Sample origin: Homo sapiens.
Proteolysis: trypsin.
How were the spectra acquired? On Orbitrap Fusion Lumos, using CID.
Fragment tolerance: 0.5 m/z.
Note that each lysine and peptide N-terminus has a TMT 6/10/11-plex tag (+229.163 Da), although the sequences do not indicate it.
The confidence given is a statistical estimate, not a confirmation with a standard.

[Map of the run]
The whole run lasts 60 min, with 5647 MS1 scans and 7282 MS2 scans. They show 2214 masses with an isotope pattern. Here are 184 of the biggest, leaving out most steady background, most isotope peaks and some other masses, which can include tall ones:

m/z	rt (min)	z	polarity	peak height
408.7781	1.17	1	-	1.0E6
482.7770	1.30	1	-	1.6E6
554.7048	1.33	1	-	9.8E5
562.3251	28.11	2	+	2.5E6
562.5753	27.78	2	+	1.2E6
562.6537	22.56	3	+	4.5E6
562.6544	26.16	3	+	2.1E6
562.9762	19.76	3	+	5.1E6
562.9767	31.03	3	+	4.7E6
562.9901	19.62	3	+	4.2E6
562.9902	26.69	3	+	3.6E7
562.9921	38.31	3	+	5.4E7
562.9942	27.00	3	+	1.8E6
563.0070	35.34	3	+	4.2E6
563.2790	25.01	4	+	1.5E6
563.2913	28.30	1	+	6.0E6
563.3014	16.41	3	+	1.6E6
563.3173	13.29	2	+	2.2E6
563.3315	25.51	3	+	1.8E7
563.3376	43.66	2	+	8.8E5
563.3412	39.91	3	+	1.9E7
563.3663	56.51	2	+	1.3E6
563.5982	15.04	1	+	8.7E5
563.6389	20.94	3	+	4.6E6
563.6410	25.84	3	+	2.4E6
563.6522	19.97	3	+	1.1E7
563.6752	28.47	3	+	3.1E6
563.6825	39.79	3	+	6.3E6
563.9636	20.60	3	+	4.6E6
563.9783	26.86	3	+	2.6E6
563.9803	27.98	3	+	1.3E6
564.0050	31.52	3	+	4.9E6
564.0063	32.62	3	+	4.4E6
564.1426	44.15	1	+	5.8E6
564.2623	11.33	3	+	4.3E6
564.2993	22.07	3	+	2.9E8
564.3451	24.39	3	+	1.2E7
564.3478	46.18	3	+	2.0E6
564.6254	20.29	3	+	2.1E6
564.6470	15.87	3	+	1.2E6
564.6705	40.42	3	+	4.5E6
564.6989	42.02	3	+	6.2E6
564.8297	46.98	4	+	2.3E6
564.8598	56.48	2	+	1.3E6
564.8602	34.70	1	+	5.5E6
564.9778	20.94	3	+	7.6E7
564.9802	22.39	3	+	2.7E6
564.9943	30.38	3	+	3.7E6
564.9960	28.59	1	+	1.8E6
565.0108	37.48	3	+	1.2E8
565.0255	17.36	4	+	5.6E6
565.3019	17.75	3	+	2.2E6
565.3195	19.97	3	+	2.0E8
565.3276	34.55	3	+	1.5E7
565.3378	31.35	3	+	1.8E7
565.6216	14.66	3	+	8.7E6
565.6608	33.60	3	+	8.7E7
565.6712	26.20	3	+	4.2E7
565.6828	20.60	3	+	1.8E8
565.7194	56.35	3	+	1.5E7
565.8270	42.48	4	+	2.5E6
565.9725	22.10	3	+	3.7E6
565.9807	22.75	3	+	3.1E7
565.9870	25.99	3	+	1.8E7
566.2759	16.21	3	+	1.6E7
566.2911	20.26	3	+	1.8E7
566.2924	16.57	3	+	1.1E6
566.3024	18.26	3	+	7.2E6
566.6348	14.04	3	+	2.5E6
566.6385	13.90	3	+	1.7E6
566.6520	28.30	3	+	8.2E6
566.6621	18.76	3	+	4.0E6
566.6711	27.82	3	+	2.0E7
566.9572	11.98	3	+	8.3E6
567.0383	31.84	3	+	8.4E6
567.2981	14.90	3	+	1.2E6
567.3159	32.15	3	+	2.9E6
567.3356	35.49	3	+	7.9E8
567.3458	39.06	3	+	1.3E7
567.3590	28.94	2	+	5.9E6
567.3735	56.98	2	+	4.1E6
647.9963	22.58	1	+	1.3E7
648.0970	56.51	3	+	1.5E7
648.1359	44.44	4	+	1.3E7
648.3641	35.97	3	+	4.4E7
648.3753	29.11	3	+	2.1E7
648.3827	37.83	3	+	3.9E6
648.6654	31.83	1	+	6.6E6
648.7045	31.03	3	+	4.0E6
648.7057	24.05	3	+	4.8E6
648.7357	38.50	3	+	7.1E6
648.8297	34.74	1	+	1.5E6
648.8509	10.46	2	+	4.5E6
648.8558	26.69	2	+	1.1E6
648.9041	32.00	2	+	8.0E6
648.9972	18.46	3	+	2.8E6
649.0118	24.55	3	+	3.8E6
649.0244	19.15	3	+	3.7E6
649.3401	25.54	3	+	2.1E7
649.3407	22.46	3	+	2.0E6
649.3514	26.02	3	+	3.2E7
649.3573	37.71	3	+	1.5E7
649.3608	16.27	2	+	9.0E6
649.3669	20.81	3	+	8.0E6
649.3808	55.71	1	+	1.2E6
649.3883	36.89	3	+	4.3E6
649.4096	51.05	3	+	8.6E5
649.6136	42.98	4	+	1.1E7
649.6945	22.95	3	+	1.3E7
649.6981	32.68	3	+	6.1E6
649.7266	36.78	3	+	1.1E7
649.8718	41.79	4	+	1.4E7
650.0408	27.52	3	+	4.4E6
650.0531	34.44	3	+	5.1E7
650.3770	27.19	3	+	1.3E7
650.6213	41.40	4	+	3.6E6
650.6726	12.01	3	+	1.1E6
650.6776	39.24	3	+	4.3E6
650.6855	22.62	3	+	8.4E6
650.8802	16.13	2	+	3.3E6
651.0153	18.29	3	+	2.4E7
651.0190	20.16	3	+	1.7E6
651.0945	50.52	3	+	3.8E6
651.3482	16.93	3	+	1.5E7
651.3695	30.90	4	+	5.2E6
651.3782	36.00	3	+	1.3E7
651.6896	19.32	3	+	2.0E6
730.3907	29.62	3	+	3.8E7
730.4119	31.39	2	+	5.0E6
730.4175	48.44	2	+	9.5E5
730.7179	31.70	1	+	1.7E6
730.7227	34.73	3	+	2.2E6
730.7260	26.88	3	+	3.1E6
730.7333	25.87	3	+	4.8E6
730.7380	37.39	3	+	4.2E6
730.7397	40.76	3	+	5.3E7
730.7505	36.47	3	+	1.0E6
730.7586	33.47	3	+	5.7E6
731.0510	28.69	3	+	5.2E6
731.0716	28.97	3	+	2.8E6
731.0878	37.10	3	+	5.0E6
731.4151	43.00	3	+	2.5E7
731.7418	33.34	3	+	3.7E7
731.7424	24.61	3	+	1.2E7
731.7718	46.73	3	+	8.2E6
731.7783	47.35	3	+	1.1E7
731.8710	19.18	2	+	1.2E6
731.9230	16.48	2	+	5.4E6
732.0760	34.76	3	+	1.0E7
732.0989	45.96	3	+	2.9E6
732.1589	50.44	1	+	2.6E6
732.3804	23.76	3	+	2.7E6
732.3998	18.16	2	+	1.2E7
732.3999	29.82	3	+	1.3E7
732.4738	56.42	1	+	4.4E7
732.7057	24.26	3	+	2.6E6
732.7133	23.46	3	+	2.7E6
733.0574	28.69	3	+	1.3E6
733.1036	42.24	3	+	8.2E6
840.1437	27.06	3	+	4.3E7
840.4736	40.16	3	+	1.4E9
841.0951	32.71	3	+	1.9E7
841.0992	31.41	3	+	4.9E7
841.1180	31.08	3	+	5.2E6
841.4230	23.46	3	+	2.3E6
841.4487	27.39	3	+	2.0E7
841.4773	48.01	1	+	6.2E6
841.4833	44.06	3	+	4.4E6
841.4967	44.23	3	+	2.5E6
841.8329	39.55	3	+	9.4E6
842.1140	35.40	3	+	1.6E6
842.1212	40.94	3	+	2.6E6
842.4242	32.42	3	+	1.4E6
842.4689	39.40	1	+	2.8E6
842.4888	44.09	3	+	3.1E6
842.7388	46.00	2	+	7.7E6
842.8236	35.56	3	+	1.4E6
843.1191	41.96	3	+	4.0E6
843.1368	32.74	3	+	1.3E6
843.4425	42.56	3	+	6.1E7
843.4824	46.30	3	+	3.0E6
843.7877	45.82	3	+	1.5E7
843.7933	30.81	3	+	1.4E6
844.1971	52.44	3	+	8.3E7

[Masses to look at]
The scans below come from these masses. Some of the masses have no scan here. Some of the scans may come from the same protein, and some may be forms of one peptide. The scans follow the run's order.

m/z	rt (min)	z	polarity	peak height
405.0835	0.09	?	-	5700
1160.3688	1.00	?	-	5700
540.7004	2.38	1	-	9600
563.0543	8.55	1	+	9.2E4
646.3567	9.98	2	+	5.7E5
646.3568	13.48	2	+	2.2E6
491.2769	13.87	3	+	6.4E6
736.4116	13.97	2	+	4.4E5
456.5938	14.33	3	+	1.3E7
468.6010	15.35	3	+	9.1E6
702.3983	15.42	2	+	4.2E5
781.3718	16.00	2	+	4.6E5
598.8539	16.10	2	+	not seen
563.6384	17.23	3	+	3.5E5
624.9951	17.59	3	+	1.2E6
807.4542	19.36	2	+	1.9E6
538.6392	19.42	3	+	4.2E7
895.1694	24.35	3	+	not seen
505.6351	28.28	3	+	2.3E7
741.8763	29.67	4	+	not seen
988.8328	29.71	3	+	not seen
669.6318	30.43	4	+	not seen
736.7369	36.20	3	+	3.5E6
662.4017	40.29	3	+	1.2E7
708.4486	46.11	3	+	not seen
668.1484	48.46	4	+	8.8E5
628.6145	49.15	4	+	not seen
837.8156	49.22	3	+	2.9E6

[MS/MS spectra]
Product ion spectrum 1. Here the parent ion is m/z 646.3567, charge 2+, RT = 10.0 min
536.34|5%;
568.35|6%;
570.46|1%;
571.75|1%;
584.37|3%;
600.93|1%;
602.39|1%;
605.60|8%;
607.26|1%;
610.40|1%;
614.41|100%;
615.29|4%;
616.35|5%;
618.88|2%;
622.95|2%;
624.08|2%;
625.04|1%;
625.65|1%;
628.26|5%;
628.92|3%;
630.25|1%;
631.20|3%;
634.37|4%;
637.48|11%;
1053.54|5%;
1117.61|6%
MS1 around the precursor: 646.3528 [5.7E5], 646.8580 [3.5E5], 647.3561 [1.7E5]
Best candidate: M(ox)QEEVVRR, probability 0.90
Peak annotations:
* 637.48 = precursor-H2O++
* 1117.61 = b7+
* 616.35 = b3-H2O+
* 634.37 = b3+

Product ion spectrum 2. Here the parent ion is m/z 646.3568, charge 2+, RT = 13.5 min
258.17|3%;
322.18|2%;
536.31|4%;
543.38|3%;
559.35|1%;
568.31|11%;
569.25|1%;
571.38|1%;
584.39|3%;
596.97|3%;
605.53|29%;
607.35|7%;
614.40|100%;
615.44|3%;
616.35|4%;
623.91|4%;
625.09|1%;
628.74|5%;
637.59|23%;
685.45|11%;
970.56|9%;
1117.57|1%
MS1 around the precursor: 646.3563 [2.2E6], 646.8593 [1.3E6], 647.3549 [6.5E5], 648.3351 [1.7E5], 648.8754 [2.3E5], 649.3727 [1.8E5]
Best candidate: IINDREM(ox)R, probability 0.90
Peak annotations:
* 637.59 = precursor-H2O++
* 685.45 = b4+
* 970.56 = b6+
* 607.35 = y4+
* 322.18 = y2+
* 1117.57 = b7+

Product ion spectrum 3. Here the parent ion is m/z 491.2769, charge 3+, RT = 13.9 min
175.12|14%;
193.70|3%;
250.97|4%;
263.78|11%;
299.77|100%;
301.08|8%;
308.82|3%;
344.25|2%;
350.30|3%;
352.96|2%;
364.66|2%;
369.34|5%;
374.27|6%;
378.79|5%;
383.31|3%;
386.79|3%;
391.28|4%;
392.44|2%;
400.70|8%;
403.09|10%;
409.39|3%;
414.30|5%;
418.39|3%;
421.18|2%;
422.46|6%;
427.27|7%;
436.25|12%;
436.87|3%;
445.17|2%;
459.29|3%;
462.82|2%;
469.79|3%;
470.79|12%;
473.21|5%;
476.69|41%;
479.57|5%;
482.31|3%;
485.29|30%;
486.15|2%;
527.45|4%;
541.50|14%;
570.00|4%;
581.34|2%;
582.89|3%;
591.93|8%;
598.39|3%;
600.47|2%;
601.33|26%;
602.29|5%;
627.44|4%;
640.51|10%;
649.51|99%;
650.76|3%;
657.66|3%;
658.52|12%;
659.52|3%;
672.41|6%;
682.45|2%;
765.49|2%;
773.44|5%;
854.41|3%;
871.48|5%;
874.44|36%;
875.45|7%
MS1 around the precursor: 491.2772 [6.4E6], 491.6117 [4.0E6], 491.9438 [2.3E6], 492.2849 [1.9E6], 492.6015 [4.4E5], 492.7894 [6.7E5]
Best candidate: RPDTTAPLTDR, probability 0.99
Peak annotations:
* 299.77 = b3++
* 649.51 = b10++
* 874.44 = y8+
* 601.33 = y5+
* 175.12 = y1+
* 541.50 = b8++
* 436.25 = b6++
* 640.51 = b10-H2O++
* 400.70 = b5++
* 591.93 = b9++
* 875.45 = y8+ M+1
* 672.41 = y6+
* 602.29 = y5+ M+1
* 871.48 = b6+
* 773.44 = y7+
* 391.28 = y3+
* 598.39 = b3+

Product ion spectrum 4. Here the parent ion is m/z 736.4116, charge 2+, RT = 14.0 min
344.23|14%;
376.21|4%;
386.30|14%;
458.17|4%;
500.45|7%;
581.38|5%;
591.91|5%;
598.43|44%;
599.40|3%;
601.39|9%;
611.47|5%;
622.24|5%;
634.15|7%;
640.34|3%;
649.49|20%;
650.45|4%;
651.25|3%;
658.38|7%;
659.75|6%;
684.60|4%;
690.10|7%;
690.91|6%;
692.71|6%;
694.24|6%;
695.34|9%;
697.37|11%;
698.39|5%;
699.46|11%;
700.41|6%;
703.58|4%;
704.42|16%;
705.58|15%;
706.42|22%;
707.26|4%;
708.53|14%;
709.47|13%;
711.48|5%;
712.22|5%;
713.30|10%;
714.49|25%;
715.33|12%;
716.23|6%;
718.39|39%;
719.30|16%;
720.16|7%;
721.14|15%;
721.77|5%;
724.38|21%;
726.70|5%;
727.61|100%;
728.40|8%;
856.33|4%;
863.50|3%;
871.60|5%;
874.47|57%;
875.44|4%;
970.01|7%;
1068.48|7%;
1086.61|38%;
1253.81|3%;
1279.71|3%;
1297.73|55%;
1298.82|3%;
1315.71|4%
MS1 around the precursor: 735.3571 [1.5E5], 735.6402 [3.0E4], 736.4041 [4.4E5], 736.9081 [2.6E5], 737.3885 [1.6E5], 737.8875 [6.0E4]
Same neutral mass as scan 3, at another charge and at about the same time. Recurring here: scan 3's b3+, b6+, b10++, y5+ and y8+.
Best candidate: RPDTTAPLTDR, probability 0.99
Peak annotations:
* 727.61 = precursor-H2O++
* 874.47 = y8+
* 1297.73 = b10+
* 598.43 = b3+
* 1086.61 = y10+
* 649.49 = b10++
* 386.30 = b1+
* 699.46 = b4+
* 601.39 = y5+
* 700.41 = b4+ M+1
* 581.38 = b3-NH3+
* 871.60 = b6+
* 875.44 = y8+ M+1
* 1279.71 = b10-H2O+
* 1298.82 = b10+ M+1
* 599.40 = b3+ M+1

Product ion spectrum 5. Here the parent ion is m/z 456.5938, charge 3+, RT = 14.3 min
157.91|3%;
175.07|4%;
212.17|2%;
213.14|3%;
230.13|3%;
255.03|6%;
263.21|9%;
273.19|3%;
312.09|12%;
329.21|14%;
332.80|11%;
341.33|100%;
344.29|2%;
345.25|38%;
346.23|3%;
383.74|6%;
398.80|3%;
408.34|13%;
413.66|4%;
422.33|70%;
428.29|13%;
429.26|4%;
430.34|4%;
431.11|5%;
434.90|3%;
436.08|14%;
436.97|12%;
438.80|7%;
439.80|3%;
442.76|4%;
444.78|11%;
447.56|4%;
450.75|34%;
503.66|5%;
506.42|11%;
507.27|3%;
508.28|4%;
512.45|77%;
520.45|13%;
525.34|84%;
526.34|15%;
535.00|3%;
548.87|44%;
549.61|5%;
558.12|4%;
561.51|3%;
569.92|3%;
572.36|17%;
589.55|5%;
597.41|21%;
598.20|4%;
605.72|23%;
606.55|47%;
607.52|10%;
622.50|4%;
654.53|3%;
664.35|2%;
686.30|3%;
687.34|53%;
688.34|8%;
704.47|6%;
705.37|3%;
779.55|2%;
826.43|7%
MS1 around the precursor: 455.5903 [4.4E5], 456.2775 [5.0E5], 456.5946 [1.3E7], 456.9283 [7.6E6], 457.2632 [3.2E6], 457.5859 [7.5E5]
Best candidate: DLNDRPVGPR, probability 0.99
Peak annotations:
* 341.33 = y6++
* 525.34 = y5+
* 512.45 = y9++
* 422.33 = b5++
* 687.34 = b4+
* 548.87 = b8++
* 345.25 = b1+
* 450.75 = precursor-H2O+++
* 597.41 = b9++
* 572.36 = b3+
* 526.34 = y5+ M+1
* 329.21 = y3+
* 520.45 = b7++
* 428.29 = y4+
* 263.21 = y5++
* 688.34 = b4+ M+1
* 175.07 = y1+
* 429.26 = y4+ M+1
* 398.80 = y7++

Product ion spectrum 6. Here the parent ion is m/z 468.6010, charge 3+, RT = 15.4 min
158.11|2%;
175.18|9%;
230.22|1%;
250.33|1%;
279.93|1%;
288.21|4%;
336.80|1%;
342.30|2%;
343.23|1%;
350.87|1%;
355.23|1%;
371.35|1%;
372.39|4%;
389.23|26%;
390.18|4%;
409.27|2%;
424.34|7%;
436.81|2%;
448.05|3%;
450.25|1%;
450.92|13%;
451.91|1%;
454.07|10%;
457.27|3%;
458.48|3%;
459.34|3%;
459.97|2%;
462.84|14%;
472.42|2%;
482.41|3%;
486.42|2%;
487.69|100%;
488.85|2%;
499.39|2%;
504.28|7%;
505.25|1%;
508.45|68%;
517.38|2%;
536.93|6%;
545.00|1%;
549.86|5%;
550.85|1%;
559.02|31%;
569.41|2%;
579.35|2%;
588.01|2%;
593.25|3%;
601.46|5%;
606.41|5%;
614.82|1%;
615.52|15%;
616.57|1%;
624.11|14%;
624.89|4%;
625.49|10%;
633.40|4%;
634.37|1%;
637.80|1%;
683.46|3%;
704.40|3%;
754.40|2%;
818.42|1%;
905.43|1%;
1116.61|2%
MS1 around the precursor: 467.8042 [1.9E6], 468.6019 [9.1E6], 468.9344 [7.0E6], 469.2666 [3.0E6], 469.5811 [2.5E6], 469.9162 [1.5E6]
Best candidate: IRSNAEDTLR, probability 0.99
Peak annotations:
* 508.45 = b7++
* 559.02 = b8++
* 389.23 = y3+
* 615.52 = b9++
* 462.84 = precursor-H2O+++
* 450.92 = b6++
* 175.18 = y1+
* 504.28 = y4+
* 549.86 = b8-H2O++
* 606.41 = b9-H2O++
* 390.18 = y3+ M+1
* 633.40 = y5+
* 288.21 = y2+
* 683.46 = b4-NH3+
* 482.41 = b2-NH3+
* 704.40 = y6+
* 754.40 = b5-NH3+
* 1116.61 = b8+
* 634.37 = y5+ M+1
* 905.43 = y8+
* 505.25 = y4+ M+1
* 818.42 = y7+

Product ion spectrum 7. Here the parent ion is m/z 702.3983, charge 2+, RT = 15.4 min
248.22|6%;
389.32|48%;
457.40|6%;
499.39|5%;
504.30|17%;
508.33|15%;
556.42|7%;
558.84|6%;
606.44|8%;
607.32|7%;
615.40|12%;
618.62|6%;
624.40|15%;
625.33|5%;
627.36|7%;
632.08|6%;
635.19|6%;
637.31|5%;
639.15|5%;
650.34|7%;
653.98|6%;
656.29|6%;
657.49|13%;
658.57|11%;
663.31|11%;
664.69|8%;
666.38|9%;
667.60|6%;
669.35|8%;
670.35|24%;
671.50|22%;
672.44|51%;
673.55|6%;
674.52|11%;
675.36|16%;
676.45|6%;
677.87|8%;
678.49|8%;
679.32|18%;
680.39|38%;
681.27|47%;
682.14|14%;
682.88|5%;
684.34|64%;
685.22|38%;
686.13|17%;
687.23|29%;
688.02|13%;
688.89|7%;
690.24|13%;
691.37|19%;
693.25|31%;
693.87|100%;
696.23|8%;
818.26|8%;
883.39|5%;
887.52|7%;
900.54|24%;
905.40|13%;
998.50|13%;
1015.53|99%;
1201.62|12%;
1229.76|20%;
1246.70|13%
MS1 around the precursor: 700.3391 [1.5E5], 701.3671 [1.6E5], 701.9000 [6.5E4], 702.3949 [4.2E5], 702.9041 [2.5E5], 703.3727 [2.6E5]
The same neutral mass as scan 6, in a different charge state and at about the same time. The peaks in common include scan 6's b7++, b8++, y3+, y4+ and y8+.
Best candidate: IRSNAEDTLR, probability 0.99
Peak annotations:
* 693.87 = precursor-H2O++
* 1015.53 = b7+
* 672.44 = a4+
* 389.32 = y3+
* 900.54 = b6+
* 1229.76 = b9+
* 504.30 = y4+
* 508.33 = b7++
* 998.50 = b7-NH3+
* 905.40 = y8+
* 615.40 = b9++ or y5-H2O+
* 887.52 = y8-H2O+
* 558.84 = b8++
* 499.39 = b2+

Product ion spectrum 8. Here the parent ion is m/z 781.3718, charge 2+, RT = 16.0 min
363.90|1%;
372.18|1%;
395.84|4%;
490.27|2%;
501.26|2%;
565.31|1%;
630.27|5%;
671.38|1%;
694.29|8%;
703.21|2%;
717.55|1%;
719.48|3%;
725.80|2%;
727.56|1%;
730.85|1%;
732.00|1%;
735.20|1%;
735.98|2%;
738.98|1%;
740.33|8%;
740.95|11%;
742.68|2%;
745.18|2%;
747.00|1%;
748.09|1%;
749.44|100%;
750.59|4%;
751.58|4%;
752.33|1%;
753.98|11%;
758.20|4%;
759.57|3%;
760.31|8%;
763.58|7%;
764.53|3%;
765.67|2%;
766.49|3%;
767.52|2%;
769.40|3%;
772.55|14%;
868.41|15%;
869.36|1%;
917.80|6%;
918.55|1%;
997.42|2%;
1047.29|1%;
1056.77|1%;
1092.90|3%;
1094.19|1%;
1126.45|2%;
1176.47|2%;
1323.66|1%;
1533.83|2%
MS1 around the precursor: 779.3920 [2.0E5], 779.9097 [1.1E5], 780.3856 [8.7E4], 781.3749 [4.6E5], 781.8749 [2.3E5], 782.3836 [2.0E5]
Best candidate: RGYFDEEM(ox)NR, probability 0.90
Peak annotations:
* 868.41 = b5+
* 772.55 = precursor-H2O++
* 694.29 = y5+
* 869.36 = b5+ M+1

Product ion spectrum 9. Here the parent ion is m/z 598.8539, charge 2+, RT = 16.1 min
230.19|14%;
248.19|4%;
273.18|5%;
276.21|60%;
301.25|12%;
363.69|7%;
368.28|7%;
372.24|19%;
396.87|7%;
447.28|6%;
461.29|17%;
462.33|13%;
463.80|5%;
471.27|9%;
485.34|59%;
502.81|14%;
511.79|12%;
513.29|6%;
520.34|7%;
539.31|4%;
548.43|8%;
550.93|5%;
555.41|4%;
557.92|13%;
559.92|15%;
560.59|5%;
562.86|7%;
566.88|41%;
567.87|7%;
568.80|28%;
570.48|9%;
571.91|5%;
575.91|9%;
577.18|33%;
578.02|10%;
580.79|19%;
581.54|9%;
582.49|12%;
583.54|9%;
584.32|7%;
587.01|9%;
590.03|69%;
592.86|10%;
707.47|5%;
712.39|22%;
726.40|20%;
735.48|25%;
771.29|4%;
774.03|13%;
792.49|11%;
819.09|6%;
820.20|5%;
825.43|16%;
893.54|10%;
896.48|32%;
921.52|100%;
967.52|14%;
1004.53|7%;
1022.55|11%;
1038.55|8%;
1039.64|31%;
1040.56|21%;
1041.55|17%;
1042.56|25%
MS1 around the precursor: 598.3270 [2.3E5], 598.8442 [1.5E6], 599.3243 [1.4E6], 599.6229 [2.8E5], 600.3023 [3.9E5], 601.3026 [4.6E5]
Best candidate: AALLHGETR, probability 0.99
Peak annotations:
* 921.52 = b7+
* 590.03 = precursor-H2O++
* 276.21 = y2+
* 485.34 = b3+
* 896.48 = y8+
* 735.48 = b5+
* 712.39 = y6+
* 372.24 = b2+
* 461.29 = b7++
* 825.43 = y7+
* 511.79 = b8++
* 301.25 = b1+
* 1022.55 = b8+
* 792.49 = b6+
* 893.54 = a7+
* 1004.53 = b8-H2O+
* 368.28 = b5++
* 273.18 = a1+
* 707.47 = a5+

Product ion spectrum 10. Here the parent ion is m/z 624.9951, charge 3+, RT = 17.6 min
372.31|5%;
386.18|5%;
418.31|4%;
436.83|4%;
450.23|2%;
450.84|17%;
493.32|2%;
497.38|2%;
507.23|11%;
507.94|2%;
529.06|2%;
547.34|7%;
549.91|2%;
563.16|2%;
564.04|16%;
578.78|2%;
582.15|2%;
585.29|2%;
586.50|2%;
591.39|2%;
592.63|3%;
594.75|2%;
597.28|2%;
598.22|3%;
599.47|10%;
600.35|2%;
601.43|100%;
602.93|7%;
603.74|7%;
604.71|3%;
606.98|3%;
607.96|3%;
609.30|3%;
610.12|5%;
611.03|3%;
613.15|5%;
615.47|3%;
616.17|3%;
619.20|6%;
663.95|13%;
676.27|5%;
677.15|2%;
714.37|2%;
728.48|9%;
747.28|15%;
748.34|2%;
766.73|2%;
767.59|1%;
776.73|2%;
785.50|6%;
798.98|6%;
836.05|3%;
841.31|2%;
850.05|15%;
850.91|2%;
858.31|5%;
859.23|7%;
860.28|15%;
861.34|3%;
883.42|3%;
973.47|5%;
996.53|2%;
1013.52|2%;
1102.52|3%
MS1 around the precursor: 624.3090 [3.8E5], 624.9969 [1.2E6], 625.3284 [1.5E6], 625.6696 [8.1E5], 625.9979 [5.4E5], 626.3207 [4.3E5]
Best candidate: RQQEELLAEENQ(deam)R, probability 0.90; else RQQEELLAEEN(deam)QR, probability 0.10
Peak annotations, assuming the first:
* 450.84 = b5++
* 564.04 = b7++
* 747.28 = y6+
* 850.05 = b12++
* 860.28 = y7+
* 663.95 = b9++
* 507.23 = b6++
* 599.47 = b8++
* 728.48 = b10++
* 547.34 = y4+
* 785.50 = b11++
* 676.27 = y5+
* 973.47 = y8+
* 418.31 = y3+
* 616.17 = y10++
* 883.42 = b5-NH3+
* 1102.52 = y9+
* 861.34 = y7+ M+1
* 996.53 = b6-NH3+
* 677.15 = y5+ M+1
* 748.34 = y6+ M+1
* 1013.52 = b6+

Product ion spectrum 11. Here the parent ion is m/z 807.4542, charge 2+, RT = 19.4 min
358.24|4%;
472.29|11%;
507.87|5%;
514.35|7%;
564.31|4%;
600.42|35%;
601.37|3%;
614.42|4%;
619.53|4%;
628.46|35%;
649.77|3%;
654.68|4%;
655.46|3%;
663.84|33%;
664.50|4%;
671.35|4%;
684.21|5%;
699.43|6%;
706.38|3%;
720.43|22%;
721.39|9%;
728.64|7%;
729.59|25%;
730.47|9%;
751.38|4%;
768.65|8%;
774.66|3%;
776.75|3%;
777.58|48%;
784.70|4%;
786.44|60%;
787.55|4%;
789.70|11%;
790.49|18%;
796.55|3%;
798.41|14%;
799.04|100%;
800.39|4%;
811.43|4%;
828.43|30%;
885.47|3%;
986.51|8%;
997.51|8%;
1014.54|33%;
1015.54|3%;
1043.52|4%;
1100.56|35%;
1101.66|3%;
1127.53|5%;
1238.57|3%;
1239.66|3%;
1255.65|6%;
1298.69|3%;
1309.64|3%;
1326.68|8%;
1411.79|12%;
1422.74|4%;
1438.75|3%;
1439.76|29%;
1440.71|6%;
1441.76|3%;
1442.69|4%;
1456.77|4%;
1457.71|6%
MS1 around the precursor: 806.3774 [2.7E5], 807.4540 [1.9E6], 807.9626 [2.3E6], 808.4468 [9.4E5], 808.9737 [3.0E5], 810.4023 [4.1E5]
Best candidate: QRGGAEGELQALR, probability 0.99
Peak annotations:
* 786.44 = y7+
* 1100.56 = y11+
* 600.42 = y5+
* 628.46 = b4+
* 1014.54 = b8+
* 663.84 = b11++
* 828.43 = b6+
* 1439.76 = b12+
* 729.59 = y6+
* 720.43 = b12++
* 798.41 = precursor-H2O++
* 1411.79 = a12+
* 730.47 = y6+ M+1
* 986.51 = y9+
* 997.51 = b8-NH3+
* 1326.68 = b11+
* 514.35 = b2+
* 1440.71 = b12+ M+1
* 699.43 = b5+
* 1255.65 = b10+
* 1127.53 = b9+
* 671.35 = a5+
* 358.24 = b1+
* 787.55 = y7+ M+1
* 1422.74 = b12-NH3+
* 1043.52 = y10+
* 811.43 = b6-NH3+
* 1101.66 = y11+ M+1
* 885.47 = b7+
* 601.37 = y5+ M+1
* 1239.66 = y12-NH3+
* 1309.64 = b11-NH3+
* 1015.54 = b8+ M+1
* 1298.69 = a11+

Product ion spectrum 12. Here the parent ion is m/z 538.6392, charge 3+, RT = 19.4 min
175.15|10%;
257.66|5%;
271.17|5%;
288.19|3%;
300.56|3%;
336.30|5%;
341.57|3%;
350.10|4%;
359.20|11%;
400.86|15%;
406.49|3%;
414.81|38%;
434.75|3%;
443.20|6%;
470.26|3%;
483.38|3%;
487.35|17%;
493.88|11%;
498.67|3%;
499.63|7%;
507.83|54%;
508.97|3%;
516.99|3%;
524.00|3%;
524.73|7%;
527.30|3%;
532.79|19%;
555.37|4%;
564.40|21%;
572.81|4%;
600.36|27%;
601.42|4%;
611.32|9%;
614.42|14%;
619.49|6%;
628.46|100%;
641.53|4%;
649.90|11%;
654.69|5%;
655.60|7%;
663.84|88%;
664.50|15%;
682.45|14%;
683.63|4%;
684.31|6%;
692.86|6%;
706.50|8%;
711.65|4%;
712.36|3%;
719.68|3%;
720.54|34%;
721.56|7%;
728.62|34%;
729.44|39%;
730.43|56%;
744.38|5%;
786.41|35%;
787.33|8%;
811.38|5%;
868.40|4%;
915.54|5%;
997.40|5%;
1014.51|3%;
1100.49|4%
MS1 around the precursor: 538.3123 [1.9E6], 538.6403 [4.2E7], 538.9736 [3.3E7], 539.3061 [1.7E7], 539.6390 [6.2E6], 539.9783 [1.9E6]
The same neutral mass as scan 11, at another charge and at about the same time. The peaks in common include scan 11's b8+, b11++, b12++, y5+, y6+, y7+ and y11+.
Best candidate: QRGGAEGELQALR, probability 0.99
Peak annotations:
* 628.46 = b10++ or b4+
* 663.84 = b11++
* 507.83 = b8++
* 729.44 = y6+
* 414.81 = b6++
* 786.41 = y7+
* 720.54 = b12++
* 600.36 = y5+
* 564.40 = b9++
* 532.79 = precursor-H2O+++
* 487.35 = y4+
* 682.45 = b5-NH3+
* 359.20 = y3+
* 493.88 = y9++
* 175.15 = y1+
* 611.32 = b4-NH3+
* 787.33 = y7+ M+1
* 443.20 = b7++
* 271.17 = y2-NH3+
* 915.54 = y8+
* 257.66 = b2++
* 683.63 = b5-NH3+ M+1
* 601.42 = y5+ M+1
* 1100.49 = y11+
* 470.26 = y4-NH3+
* 288.19 = y2+
* 1014.51 = b8+

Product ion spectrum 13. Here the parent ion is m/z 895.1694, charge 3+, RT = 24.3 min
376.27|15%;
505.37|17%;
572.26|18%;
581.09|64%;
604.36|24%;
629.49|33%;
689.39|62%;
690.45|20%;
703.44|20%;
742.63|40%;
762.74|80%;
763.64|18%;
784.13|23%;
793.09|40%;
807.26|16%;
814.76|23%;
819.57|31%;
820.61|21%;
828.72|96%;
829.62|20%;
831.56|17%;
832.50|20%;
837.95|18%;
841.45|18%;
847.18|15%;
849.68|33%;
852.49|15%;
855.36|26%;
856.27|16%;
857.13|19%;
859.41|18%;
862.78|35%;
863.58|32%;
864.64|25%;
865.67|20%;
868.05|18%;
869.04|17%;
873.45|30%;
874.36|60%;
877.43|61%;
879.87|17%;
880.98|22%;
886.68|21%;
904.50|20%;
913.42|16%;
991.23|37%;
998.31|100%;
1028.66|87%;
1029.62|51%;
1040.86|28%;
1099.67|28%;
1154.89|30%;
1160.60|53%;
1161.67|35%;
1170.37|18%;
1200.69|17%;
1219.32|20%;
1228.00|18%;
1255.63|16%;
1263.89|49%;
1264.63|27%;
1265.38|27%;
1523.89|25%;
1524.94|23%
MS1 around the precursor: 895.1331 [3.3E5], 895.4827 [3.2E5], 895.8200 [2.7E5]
Best candidate: DAGTDKNPPETAPVEVVEK, probability 0.99
Peak annotations:
* 998.31 = y14++
* 828.72 = b12++
* 1028.66 = y7+
* 762.74 = y12++
* 581.09 = b7++
* 689.39 = b5+
* 877.43 = b13++
* 1160.60 = b7+
* 1029.62 = y7+ M+1
* 793.09 = b11++
* 742.63 = b10++
* 991.23 = b15++
* 1161.67 = b7+ M+1
* 629.49 = b8++
* 819.57 = y13++
* 1154.89 = b18++
* 1040.86 = b16++
* 1099.67 = y8+
* 1523.89 = y12+
* 604.36 = y3+
* 784.13 = b11-H2O++
* 1524.94 = y12+ M+1
* 690.45 = b5+ M+1
* 703.44 = y4+
* 832.50 = y5+
* 868.05 = b13-H2O++
* 1170.37 = y18++
* 1200.69 = y9+
* 505.37 = y2+
* 376.27 = y1+

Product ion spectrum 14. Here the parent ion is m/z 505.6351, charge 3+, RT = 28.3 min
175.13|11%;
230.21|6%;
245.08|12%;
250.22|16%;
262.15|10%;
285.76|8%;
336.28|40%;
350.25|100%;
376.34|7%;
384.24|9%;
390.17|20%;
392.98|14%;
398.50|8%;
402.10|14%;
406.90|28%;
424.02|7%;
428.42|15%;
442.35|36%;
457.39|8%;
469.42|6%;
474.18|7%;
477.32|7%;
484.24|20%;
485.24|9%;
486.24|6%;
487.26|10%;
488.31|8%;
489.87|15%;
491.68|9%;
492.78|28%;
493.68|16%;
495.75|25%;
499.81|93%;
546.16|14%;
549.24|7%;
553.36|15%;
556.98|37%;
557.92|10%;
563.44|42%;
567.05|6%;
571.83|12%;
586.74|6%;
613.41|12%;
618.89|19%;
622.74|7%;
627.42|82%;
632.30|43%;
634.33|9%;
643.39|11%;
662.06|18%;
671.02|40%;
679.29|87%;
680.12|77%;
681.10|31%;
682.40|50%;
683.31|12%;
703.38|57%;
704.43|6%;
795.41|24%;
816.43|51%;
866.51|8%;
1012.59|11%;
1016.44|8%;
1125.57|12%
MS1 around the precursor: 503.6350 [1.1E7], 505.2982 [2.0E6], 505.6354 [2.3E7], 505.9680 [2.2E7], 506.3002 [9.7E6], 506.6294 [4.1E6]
Best candidate: LRAEIAEIQSR, probability 0.99
Peak annotations:
* 350.25 = b4++
* 499.81 = precursor-H2O+++
* 627.42 = b9++
* 703.38 = y6+
* 816.43 = y7+
* 682.40 = b4-NH3+
* 632.30 = y5+
* 563.44 = b8++
* 671.02 = b10++
* 442.35 = b6++
* 406.90 = b5++
* 390.17 = y3+
* 662.06 = b10-H2O++
* 250.22 = b2++
* 553.36 = b3-NH3+
* 1125.57 = b8+
* 245.08 = y2-NH3+
* 683.31 = b4-NH3+ M+1
* 175.13 = y1+
* 1012.59 = b7+
* 262.15 = y2+
* 285.76 = b3++
* 866.51 = b6-NH3+
* 1016.44 = y9+
* 704.43 = y6+ M+1
* 586.74 = y10++

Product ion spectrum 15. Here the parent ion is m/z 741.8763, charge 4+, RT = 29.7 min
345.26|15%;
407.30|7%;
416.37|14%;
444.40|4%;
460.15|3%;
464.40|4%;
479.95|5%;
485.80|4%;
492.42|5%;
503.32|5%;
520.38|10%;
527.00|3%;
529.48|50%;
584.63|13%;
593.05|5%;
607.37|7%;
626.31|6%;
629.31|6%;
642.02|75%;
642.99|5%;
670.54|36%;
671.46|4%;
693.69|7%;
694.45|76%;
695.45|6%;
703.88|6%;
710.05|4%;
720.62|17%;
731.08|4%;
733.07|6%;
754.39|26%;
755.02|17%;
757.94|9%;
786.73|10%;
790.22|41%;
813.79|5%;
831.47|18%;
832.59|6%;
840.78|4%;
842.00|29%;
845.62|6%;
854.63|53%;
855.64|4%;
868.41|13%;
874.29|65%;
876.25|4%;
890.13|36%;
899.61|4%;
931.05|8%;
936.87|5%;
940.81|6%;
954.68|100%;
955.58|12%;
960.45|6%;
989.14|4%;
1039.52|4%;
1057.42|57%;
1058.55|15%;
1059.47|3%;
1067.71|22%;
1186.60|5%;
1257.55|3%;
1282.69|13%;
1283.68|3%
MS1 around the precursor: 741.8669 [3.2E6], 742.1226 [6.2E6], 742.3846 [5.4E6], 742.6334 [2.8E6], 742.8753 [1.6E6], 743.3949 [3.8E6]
Best candidate: TLPNGRDALDGPAAEAEPEHSFDGLR, probability 0.99
Peak annotations:
* 954.68 = b17++
* 694.45 = y6+
* 642.02 = b10++
* 874.29 = b23+++
* 1057.42 = y9+
* 854.63 = b15++
* 529.48 = y9++
* 790.22 = b14++
* 890.13 = b16++
* 670.54 = b11++
* 842.00 = y16++
* 754.39 = b13++
* 1067.71 = b19++
* 831.47 = y7+
* 720.62 = y13-H2O++
* 1058.55 = y9+ M+1
* 345.26 = y3+
* 416.37 = a2+ or y7++
* 1282.69 = b10+
* 868.41 = b6+
* 584.63 = b9++
* 786.73 = b21+++
* 757.94 = b20+++
* 607.37 = y5+
* 832.59 = y7+ M+1
* 960.45 = y8+
* 629.31 = y11++
* 1186.60 = y10+
* 492.42 = b7++
* 444.40 = b2+
* 899.61 = y17++
* 1039.52 = y9-H2O+
* 1257.55 = y11+
* 460.15 = y4+
* 1283.68 = b10+ M+1

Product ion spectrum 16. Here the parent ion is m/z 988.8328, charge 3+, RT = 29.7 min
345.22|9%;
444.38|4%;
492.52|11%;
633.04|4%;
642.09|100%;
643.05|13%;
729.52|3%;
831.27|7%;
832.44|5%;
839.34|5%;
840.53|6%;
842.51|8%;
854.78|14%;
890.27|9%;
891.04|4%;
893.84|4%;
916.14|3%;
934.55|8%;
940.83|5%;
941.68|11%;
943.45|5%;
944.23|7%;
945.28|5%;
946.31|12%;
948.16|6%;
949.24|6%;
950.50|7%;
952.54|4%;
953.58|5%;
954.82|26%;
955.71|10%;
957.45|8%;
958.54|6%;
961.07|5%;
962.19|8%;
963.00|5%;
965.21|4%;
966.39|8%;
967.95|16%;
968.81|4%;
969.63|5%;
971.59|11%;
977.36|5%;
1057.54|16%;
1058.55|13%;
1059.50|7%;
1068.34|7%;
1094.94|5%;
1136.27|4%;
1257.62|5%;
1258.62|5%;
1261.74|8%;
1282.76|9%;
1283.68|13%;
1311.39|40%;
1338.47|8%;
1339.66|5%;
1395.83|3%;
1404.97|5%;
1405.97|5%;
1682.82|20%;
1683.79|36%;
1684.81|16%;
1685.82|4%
The same neutral mass as scan 15, at another charge and at about the same time. The peaks in common include that scan's b10++, b15++, b16++, b17++, y3+, y7+, y9+ and y11+.
Best candidate: TLPNGRDALDGPAAEAEPEHSFDGLR, probability 0.99
Peak annotations:
* 642.09 = b10++
* 954.82 = b17++
* 1682.82 = y16+
* 1057.54 = y9+
* 854.78 = b15++
* 1058.55 = y9+ M+1
* 492.52 = b7++
* 1282.76 = b10+
* 890.27 = b16++
* 345.22 = y3+
* 831.27 = y7+
* 840.53 = a6+
* 1257.62 = y11+
* 943.45 = y8-NH3+
* 1258.62 = y11+ M+1
* 444.38 = b2+
* 1136.27 = b20++
* 729.52 = y13++
* 1395.83 = b25++

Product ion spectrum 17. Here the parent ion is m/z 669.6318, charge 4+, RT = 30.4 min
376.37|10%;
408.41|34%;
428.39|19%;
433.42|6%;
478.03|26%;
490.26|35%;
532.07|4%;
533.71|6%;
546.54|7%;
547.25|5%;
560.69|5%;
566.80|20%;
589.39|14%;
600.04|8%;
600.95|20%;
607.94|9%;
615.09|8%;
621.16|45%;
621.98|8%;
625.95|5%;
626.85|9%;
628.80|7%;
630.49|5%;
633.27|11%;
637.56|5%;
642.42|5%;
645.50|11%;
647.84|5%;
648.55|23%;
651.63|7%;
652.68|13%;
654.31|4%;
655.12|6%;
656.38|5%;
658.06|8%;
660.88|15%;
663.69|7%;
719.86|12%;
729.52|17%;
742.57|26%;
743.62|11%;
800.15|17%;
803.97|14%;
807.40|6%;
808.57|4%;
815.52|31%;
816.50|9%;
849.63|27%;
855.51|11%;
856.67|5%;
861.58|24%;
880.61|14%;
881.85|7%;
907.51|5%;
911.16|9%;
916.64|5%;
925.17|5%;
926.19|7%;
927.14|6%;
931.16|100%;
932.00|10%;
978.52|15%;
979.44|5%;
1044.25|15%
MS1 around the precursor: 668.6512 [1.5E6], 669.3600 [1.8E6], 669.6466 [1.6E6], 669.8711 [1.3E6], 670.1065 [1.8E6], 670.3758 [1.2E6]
Best candidate: SNTPILVDGKDVM(diox)PEVNK, probability 0.90
Peak annotations:
* 931.16 = b13++
* 490.26 = y2+
* 408.41 = y5++
* 815.52 = y5+
* 849.63 = b12++
* 742.57 = b10++ or b5+
* 861.58 = y11++
* 800.15 = b11++
* 1044.25 = b15++
* 978.52 = y6+
* 589.39 = y3+
* 803.97 = y10++
* 645.50 = y13+++
* 855.51 = b6+
* 376.37 = y1+
* 607.94 = y12+++
* 911.16 = y12++
* 816.50 = y5+ M+1
* 856.67 = b6+ M+1
* 979.44 = y6+ M+1

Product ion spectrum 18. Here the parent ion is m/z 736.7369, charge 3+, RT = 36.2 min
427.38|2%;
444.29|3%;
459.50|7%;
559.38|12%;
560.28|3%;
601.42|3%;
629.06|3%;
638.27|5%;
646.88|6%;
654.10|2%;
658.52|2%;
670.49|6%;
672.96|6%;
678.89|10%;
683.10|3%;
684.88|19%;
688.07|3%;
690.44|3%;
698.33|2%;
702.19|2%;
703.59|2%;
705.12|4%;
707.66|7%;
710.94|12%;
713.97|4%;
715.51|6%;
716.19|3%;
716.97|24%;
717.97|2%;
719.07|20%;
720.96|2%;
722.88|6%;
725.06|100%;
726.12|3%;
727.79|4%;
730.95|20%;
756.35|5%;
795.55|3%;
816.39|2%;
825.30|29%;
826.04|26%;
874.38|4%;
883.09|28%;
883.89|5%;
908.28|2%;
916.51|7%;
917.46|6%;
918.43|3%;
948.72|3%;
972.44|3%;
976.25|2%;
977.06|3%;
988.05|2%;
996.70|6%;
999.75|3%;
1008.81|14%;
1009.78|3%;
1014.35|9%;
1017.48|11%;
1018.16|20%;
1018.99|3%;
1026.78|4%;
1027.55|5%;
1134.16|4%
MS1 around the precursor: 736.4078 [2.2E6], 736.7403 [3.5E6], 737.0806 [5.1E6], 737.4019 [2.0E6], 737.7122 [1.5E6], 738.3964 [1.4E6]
Best candidate: IEESIDRVYSLDDIRR, probability 0.99
Peak annotations:
* 825.30 = b12++
* 883.09 = b13++
* 730.95 = precursor-H2O+++
* 1008.81 = b15-H2O++
* 559.38 = y4+
* 1017.48 = b15++
* 678.89 = b15+++
* 916.51 = b6+
* 917.46 = b6+ M+1
* 646.88 = y10++
* 560.28 = y4+ M+1
* 601.42 = b3+

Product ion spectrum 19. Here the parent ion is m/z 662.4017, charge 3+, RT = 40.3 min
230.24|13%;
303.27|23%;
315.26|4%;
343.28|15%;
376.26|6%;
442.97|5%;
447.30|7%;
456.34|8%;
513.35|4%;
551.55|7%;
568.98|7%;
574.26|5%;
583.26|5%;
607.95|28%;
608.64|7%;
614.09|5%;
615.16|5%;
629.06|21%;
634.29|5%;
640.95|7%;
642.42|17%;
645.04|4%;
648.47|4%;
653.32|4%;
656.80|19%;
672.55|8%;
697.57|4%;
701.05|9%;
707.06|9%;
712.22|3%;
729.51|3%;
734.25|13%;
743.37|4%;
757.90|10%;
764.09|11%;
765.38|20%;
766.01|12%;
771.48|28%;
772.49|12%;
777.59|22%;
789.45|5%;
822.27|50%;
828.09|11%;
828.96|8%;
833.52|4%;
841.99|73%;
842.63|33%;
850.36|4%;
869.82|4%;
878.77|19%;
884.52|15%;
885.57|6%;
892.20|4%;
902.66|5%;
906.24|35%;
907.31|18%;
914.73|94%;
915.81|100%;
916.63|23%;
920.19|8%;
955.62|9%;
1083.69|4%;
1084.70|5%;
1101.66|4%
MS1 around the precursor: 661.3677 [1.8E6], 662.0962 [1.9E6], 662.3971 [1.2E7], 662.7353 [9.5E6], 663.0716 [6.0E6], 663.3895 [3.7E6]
Best candidate: LIGEELAQLKEQR, probability 0.99
Peak annotations:
* 841.99 = b11++
* 822.27 = y12++
* 906.24 = b12++
* 771.48 = b5+
* 607.95 = y8++
* 303.27 = y2+
* 777.59 = b10++
* 765.38 = y11++
* 656.80 = precursor-H2O+++
* 642.42 = b4+
* 884.52 = b6+
* 343.28 = b1+
* 955.62 = b7+
* 456.34 = b2+
* 672.55 = y9++
* 551.55 = y7++
* 789.45 = y4+
* 902.66 = y5+
* 1084.70 = y7-NH3+
* 1083.69 = b8+
* 1101.66 = y7+
* 315.26 = a1+
* 513.35 = b3+

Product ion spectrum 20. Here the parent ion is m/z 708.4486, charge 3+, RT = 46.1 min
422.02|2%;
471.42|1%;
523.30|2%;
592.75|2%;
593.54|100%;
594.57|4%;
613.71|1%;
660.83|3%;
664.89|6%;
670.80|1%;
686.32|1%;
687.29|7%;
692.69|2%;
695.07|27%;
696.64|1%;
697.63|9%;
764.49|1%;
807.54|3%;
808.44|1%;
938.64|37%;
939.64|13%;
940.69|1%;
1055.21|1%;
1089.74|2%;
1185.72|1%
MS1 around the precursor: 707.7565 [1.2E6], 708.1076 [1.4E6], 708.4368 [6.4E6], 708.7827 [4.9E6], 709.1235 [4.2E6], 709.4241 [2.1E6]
Best candidate: IKAAVEDPRVLLLDL, probability 0.60
Peak annotations:
* 593.54 = b7++
* 938.64 = y8+
* 939.64 = y8+ M+1
* 664.89 = b14+++
* 1185.72 = b7+

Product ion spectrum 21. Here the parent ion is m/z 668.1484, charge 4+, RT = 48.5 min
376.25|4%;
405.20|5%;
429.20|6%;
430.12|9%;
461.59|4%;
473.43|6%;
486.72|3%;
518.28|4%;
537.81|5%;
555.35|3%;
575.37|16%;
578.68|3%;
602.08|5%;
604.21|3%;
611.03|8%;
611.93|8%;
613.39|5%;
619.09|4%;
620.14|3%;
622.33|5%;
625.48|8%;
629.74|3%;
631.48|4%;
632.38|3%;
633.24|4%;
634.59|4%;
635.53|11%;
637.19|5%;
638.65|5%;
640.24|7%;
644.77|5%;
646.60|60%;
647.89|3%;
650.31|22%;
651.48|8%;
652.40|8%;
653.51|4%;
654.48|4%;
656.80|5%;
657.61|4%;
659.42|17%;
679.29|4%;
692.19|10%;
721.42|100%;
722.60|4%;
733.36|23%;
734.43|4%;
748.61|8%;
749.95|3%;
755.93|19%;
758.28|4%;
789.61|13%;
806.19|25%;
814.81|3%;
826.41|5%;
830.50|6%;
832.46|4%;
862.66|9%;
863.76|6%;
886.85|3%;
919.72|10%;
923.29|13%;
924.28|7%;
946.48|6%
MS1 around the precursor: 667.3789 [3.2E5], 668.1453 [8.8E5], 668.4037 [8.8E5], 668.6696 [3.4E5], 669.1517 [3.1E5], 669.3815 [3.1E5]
Best candidate: KNNLVEIILDINVSQLTER, probability 0.99
Peak annotations:
* 646.60 = y5+
* 806.19 = b10++
* 733.36 = y6+
* 635.53 = b7++ or y11-H2O++
* 919.72 = b12++
* 692.19 = b8++ or y12-H2O++
* 862.66 = b11++ or y15-H2O++
* 748.61 = b9++ or y13-H2O++
* 946.48 = y8+
* 405.20 = y3+
* 518.28 = y4+
* 734.43 = y6+ M+1
* 832.46 = y7+

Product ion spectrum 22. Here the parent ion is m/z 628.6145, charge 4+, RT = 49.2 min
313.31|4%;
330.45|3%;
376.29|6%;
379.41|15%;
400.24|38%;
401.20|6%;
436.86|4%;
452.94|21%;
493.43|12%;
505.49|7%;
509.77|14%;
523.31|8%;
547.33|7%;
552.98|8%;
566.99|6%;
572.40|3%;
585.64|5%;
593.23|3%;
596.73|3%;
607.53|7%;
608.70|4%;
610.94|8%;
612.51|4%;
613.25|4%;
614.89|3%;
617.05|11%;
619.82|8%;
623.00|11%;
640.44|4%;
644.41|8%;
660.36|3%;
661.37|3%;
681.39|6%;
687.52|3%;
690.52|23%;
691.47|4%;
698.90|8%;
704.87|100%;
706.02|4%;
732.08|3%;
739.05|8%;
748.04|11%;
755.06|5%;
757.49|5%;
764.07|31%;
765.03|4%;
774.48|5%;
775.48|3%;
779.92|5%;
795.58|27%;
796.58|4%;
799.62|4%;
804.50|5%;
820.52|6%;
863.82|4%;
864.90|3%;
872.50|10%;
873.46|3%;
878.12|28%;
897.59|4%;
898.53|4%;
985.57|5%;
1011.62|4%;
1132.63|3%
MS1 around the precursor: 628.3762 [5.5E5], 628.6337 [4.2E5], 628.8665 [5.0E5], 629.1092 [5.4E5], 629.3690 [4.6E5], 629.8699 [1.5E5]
Best candidate: VPAFLDLFM(ox)QSLFKPGAR, probability 0.99
Peak annotations:
* 704.87 = b10++
* 400.24 = y4+
* 764.07 = y11++
* 878.12 = y13++ or b13++
* 795.58 = b12-H2O++
* 690.52 = y10++
* 452.94 = y6++
* 379.41 = y5++ or b5++
* 509.77 = y11+++ or y7++
* 493.43 = b7++
* 617.05 = y9++
* 748.04 = b11++
* 872.50 = b6+
* 552.98 = y8++
* 739.05 = b11-H2O++
* 644.41 = b4+
* 820.52 = y12++
* 401.20 = y4+ M+1
* 985.57 = b7+
* 804.50 = b12++
* 640.44 = b9++
* 873.46 = b6+ M+1
* 1132.63 = b8+

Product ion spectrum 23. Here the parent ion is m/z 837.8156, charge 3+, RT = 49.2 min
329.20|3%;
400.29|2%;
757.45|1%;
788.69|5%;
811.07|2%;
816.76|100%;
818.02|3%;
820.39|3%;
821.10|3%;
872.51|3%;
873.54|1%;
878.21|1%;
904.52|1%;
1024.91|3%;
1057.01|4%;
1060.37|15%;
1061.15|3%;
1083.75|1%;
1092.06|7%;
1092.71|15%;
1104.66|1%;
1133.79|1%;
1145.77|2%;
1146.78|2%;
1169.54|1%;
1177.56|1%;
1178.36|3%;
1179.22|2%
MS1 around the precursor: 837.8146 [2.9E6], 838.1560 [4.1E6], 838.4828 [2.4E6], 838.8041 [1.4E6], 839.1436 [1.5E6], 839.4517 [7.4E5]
The same neutral mass as scan 22, at another charge and at about the same time. Recurring here: scan 22's b6+, y4+ and y12++.
Best candidate: VPAFLDLFM(ox)QSLFKPGAR, probability 0.90
Peak annotations:
* 1092.06 = y17++
* 329.20 = b1+
* 820.39 = y12++
* 872.51 = b6+
* 400.29 = y4+
* 873.54 = b6+ M+1
* 904.52 = y6+
* 1104.66 = y8+

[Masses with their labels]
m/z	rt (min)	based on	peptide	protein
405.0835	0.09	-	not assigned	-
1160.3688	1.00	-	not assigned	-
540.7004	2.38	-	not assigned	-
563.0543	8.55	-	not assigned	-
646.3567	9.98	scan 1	M(ox)QEEVVRR	PLEC
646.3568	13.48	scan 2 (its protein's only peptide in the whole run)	IINDREM(ox)R	ARF6 (rests on one peptide)
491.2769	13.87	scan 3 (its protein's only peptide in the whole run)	RPDTTAPLTDR	COG3 (rests on one peptide)
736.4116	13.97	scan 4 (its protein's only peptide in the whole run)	RPDTTAPLTDR	COG3 (rests on one peptide)
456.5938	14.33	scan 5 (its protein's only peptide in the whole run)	DLNDRPVGPR	RBM12B (rests on one peptide)
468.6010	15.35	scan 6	IRSNAEDTLR	PLEC
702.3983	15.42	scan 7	IRSNAEDTLR	PLEC
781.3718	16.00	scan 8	RGYFDEEM(ox)NR	PLEC (or a close relative)
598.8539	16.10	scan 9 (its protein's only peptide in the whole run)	AALLHGETR	RPP30 (rests on one peptide)
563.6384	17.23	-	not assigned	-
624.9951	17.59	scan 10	RQQEELLAEENQ(deam)R (site uncertain)	PLEC
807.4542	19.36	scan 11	QRGGAEGELQALR	PLEC
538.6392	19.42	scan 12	QRGGAEGELQALR	PLEC
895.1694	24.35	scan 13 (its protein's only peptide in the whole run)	DAGTDKNPPETAPVEVVEK	SPEN (rests on one peptide)
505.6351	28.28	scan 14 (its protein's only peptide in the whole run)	LRAEIAEIQSR	RALBP1 (rests on one peptide)
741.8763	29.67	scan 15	TLPNGRDALDGPAAEAEPEHSFDGLR	PLEC
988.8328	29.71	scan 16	TLPNGRDALDGPAAEAEPEHSFDGLR	PLEC
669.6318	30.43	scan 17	SNTPILVDGKDVM(diox)PEVNK	GPI
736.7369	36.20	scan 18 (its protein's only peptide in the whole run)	IEESIDRVYSLDDIRR	MCM6 (rests on one peptide)
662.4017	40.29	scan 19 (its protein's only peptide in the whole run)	LIGEELAQLKEQR	ATXN3 (rests on one peptide)
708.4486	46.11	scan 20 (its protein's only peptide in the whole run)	IKAAVEDPRVLLLDL (uncertain)	DLST, if the peptide is right (rests on one peptide)
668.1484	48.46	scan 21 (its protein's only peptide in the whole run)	KNNLVEIILDINVSQLTER	KIAA0319L (rests on one peptide)
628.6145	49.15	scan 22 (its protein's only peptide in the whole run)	VPAFLDLFM(ox)QSLFKPGAR	NELFCD (rests on one peptide)
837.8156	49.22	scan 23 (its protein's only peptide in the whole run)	VPAFLDLFM(ox)QSLFKPGAR	NELFCD (rests on one peptide)

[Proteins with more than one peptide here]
- Scans 1, 6, 7, 8, 10, 11, 12, 15 and 16: 6 peptides of Plectin (PLEC, Q15149). These scans cover residues 1534-1541, 1604-1616, 2088-2097, 2718-2730, 2762-2787 and 2969-2978 of its 4684 residues. 1 of the peptides could also come from a close relative.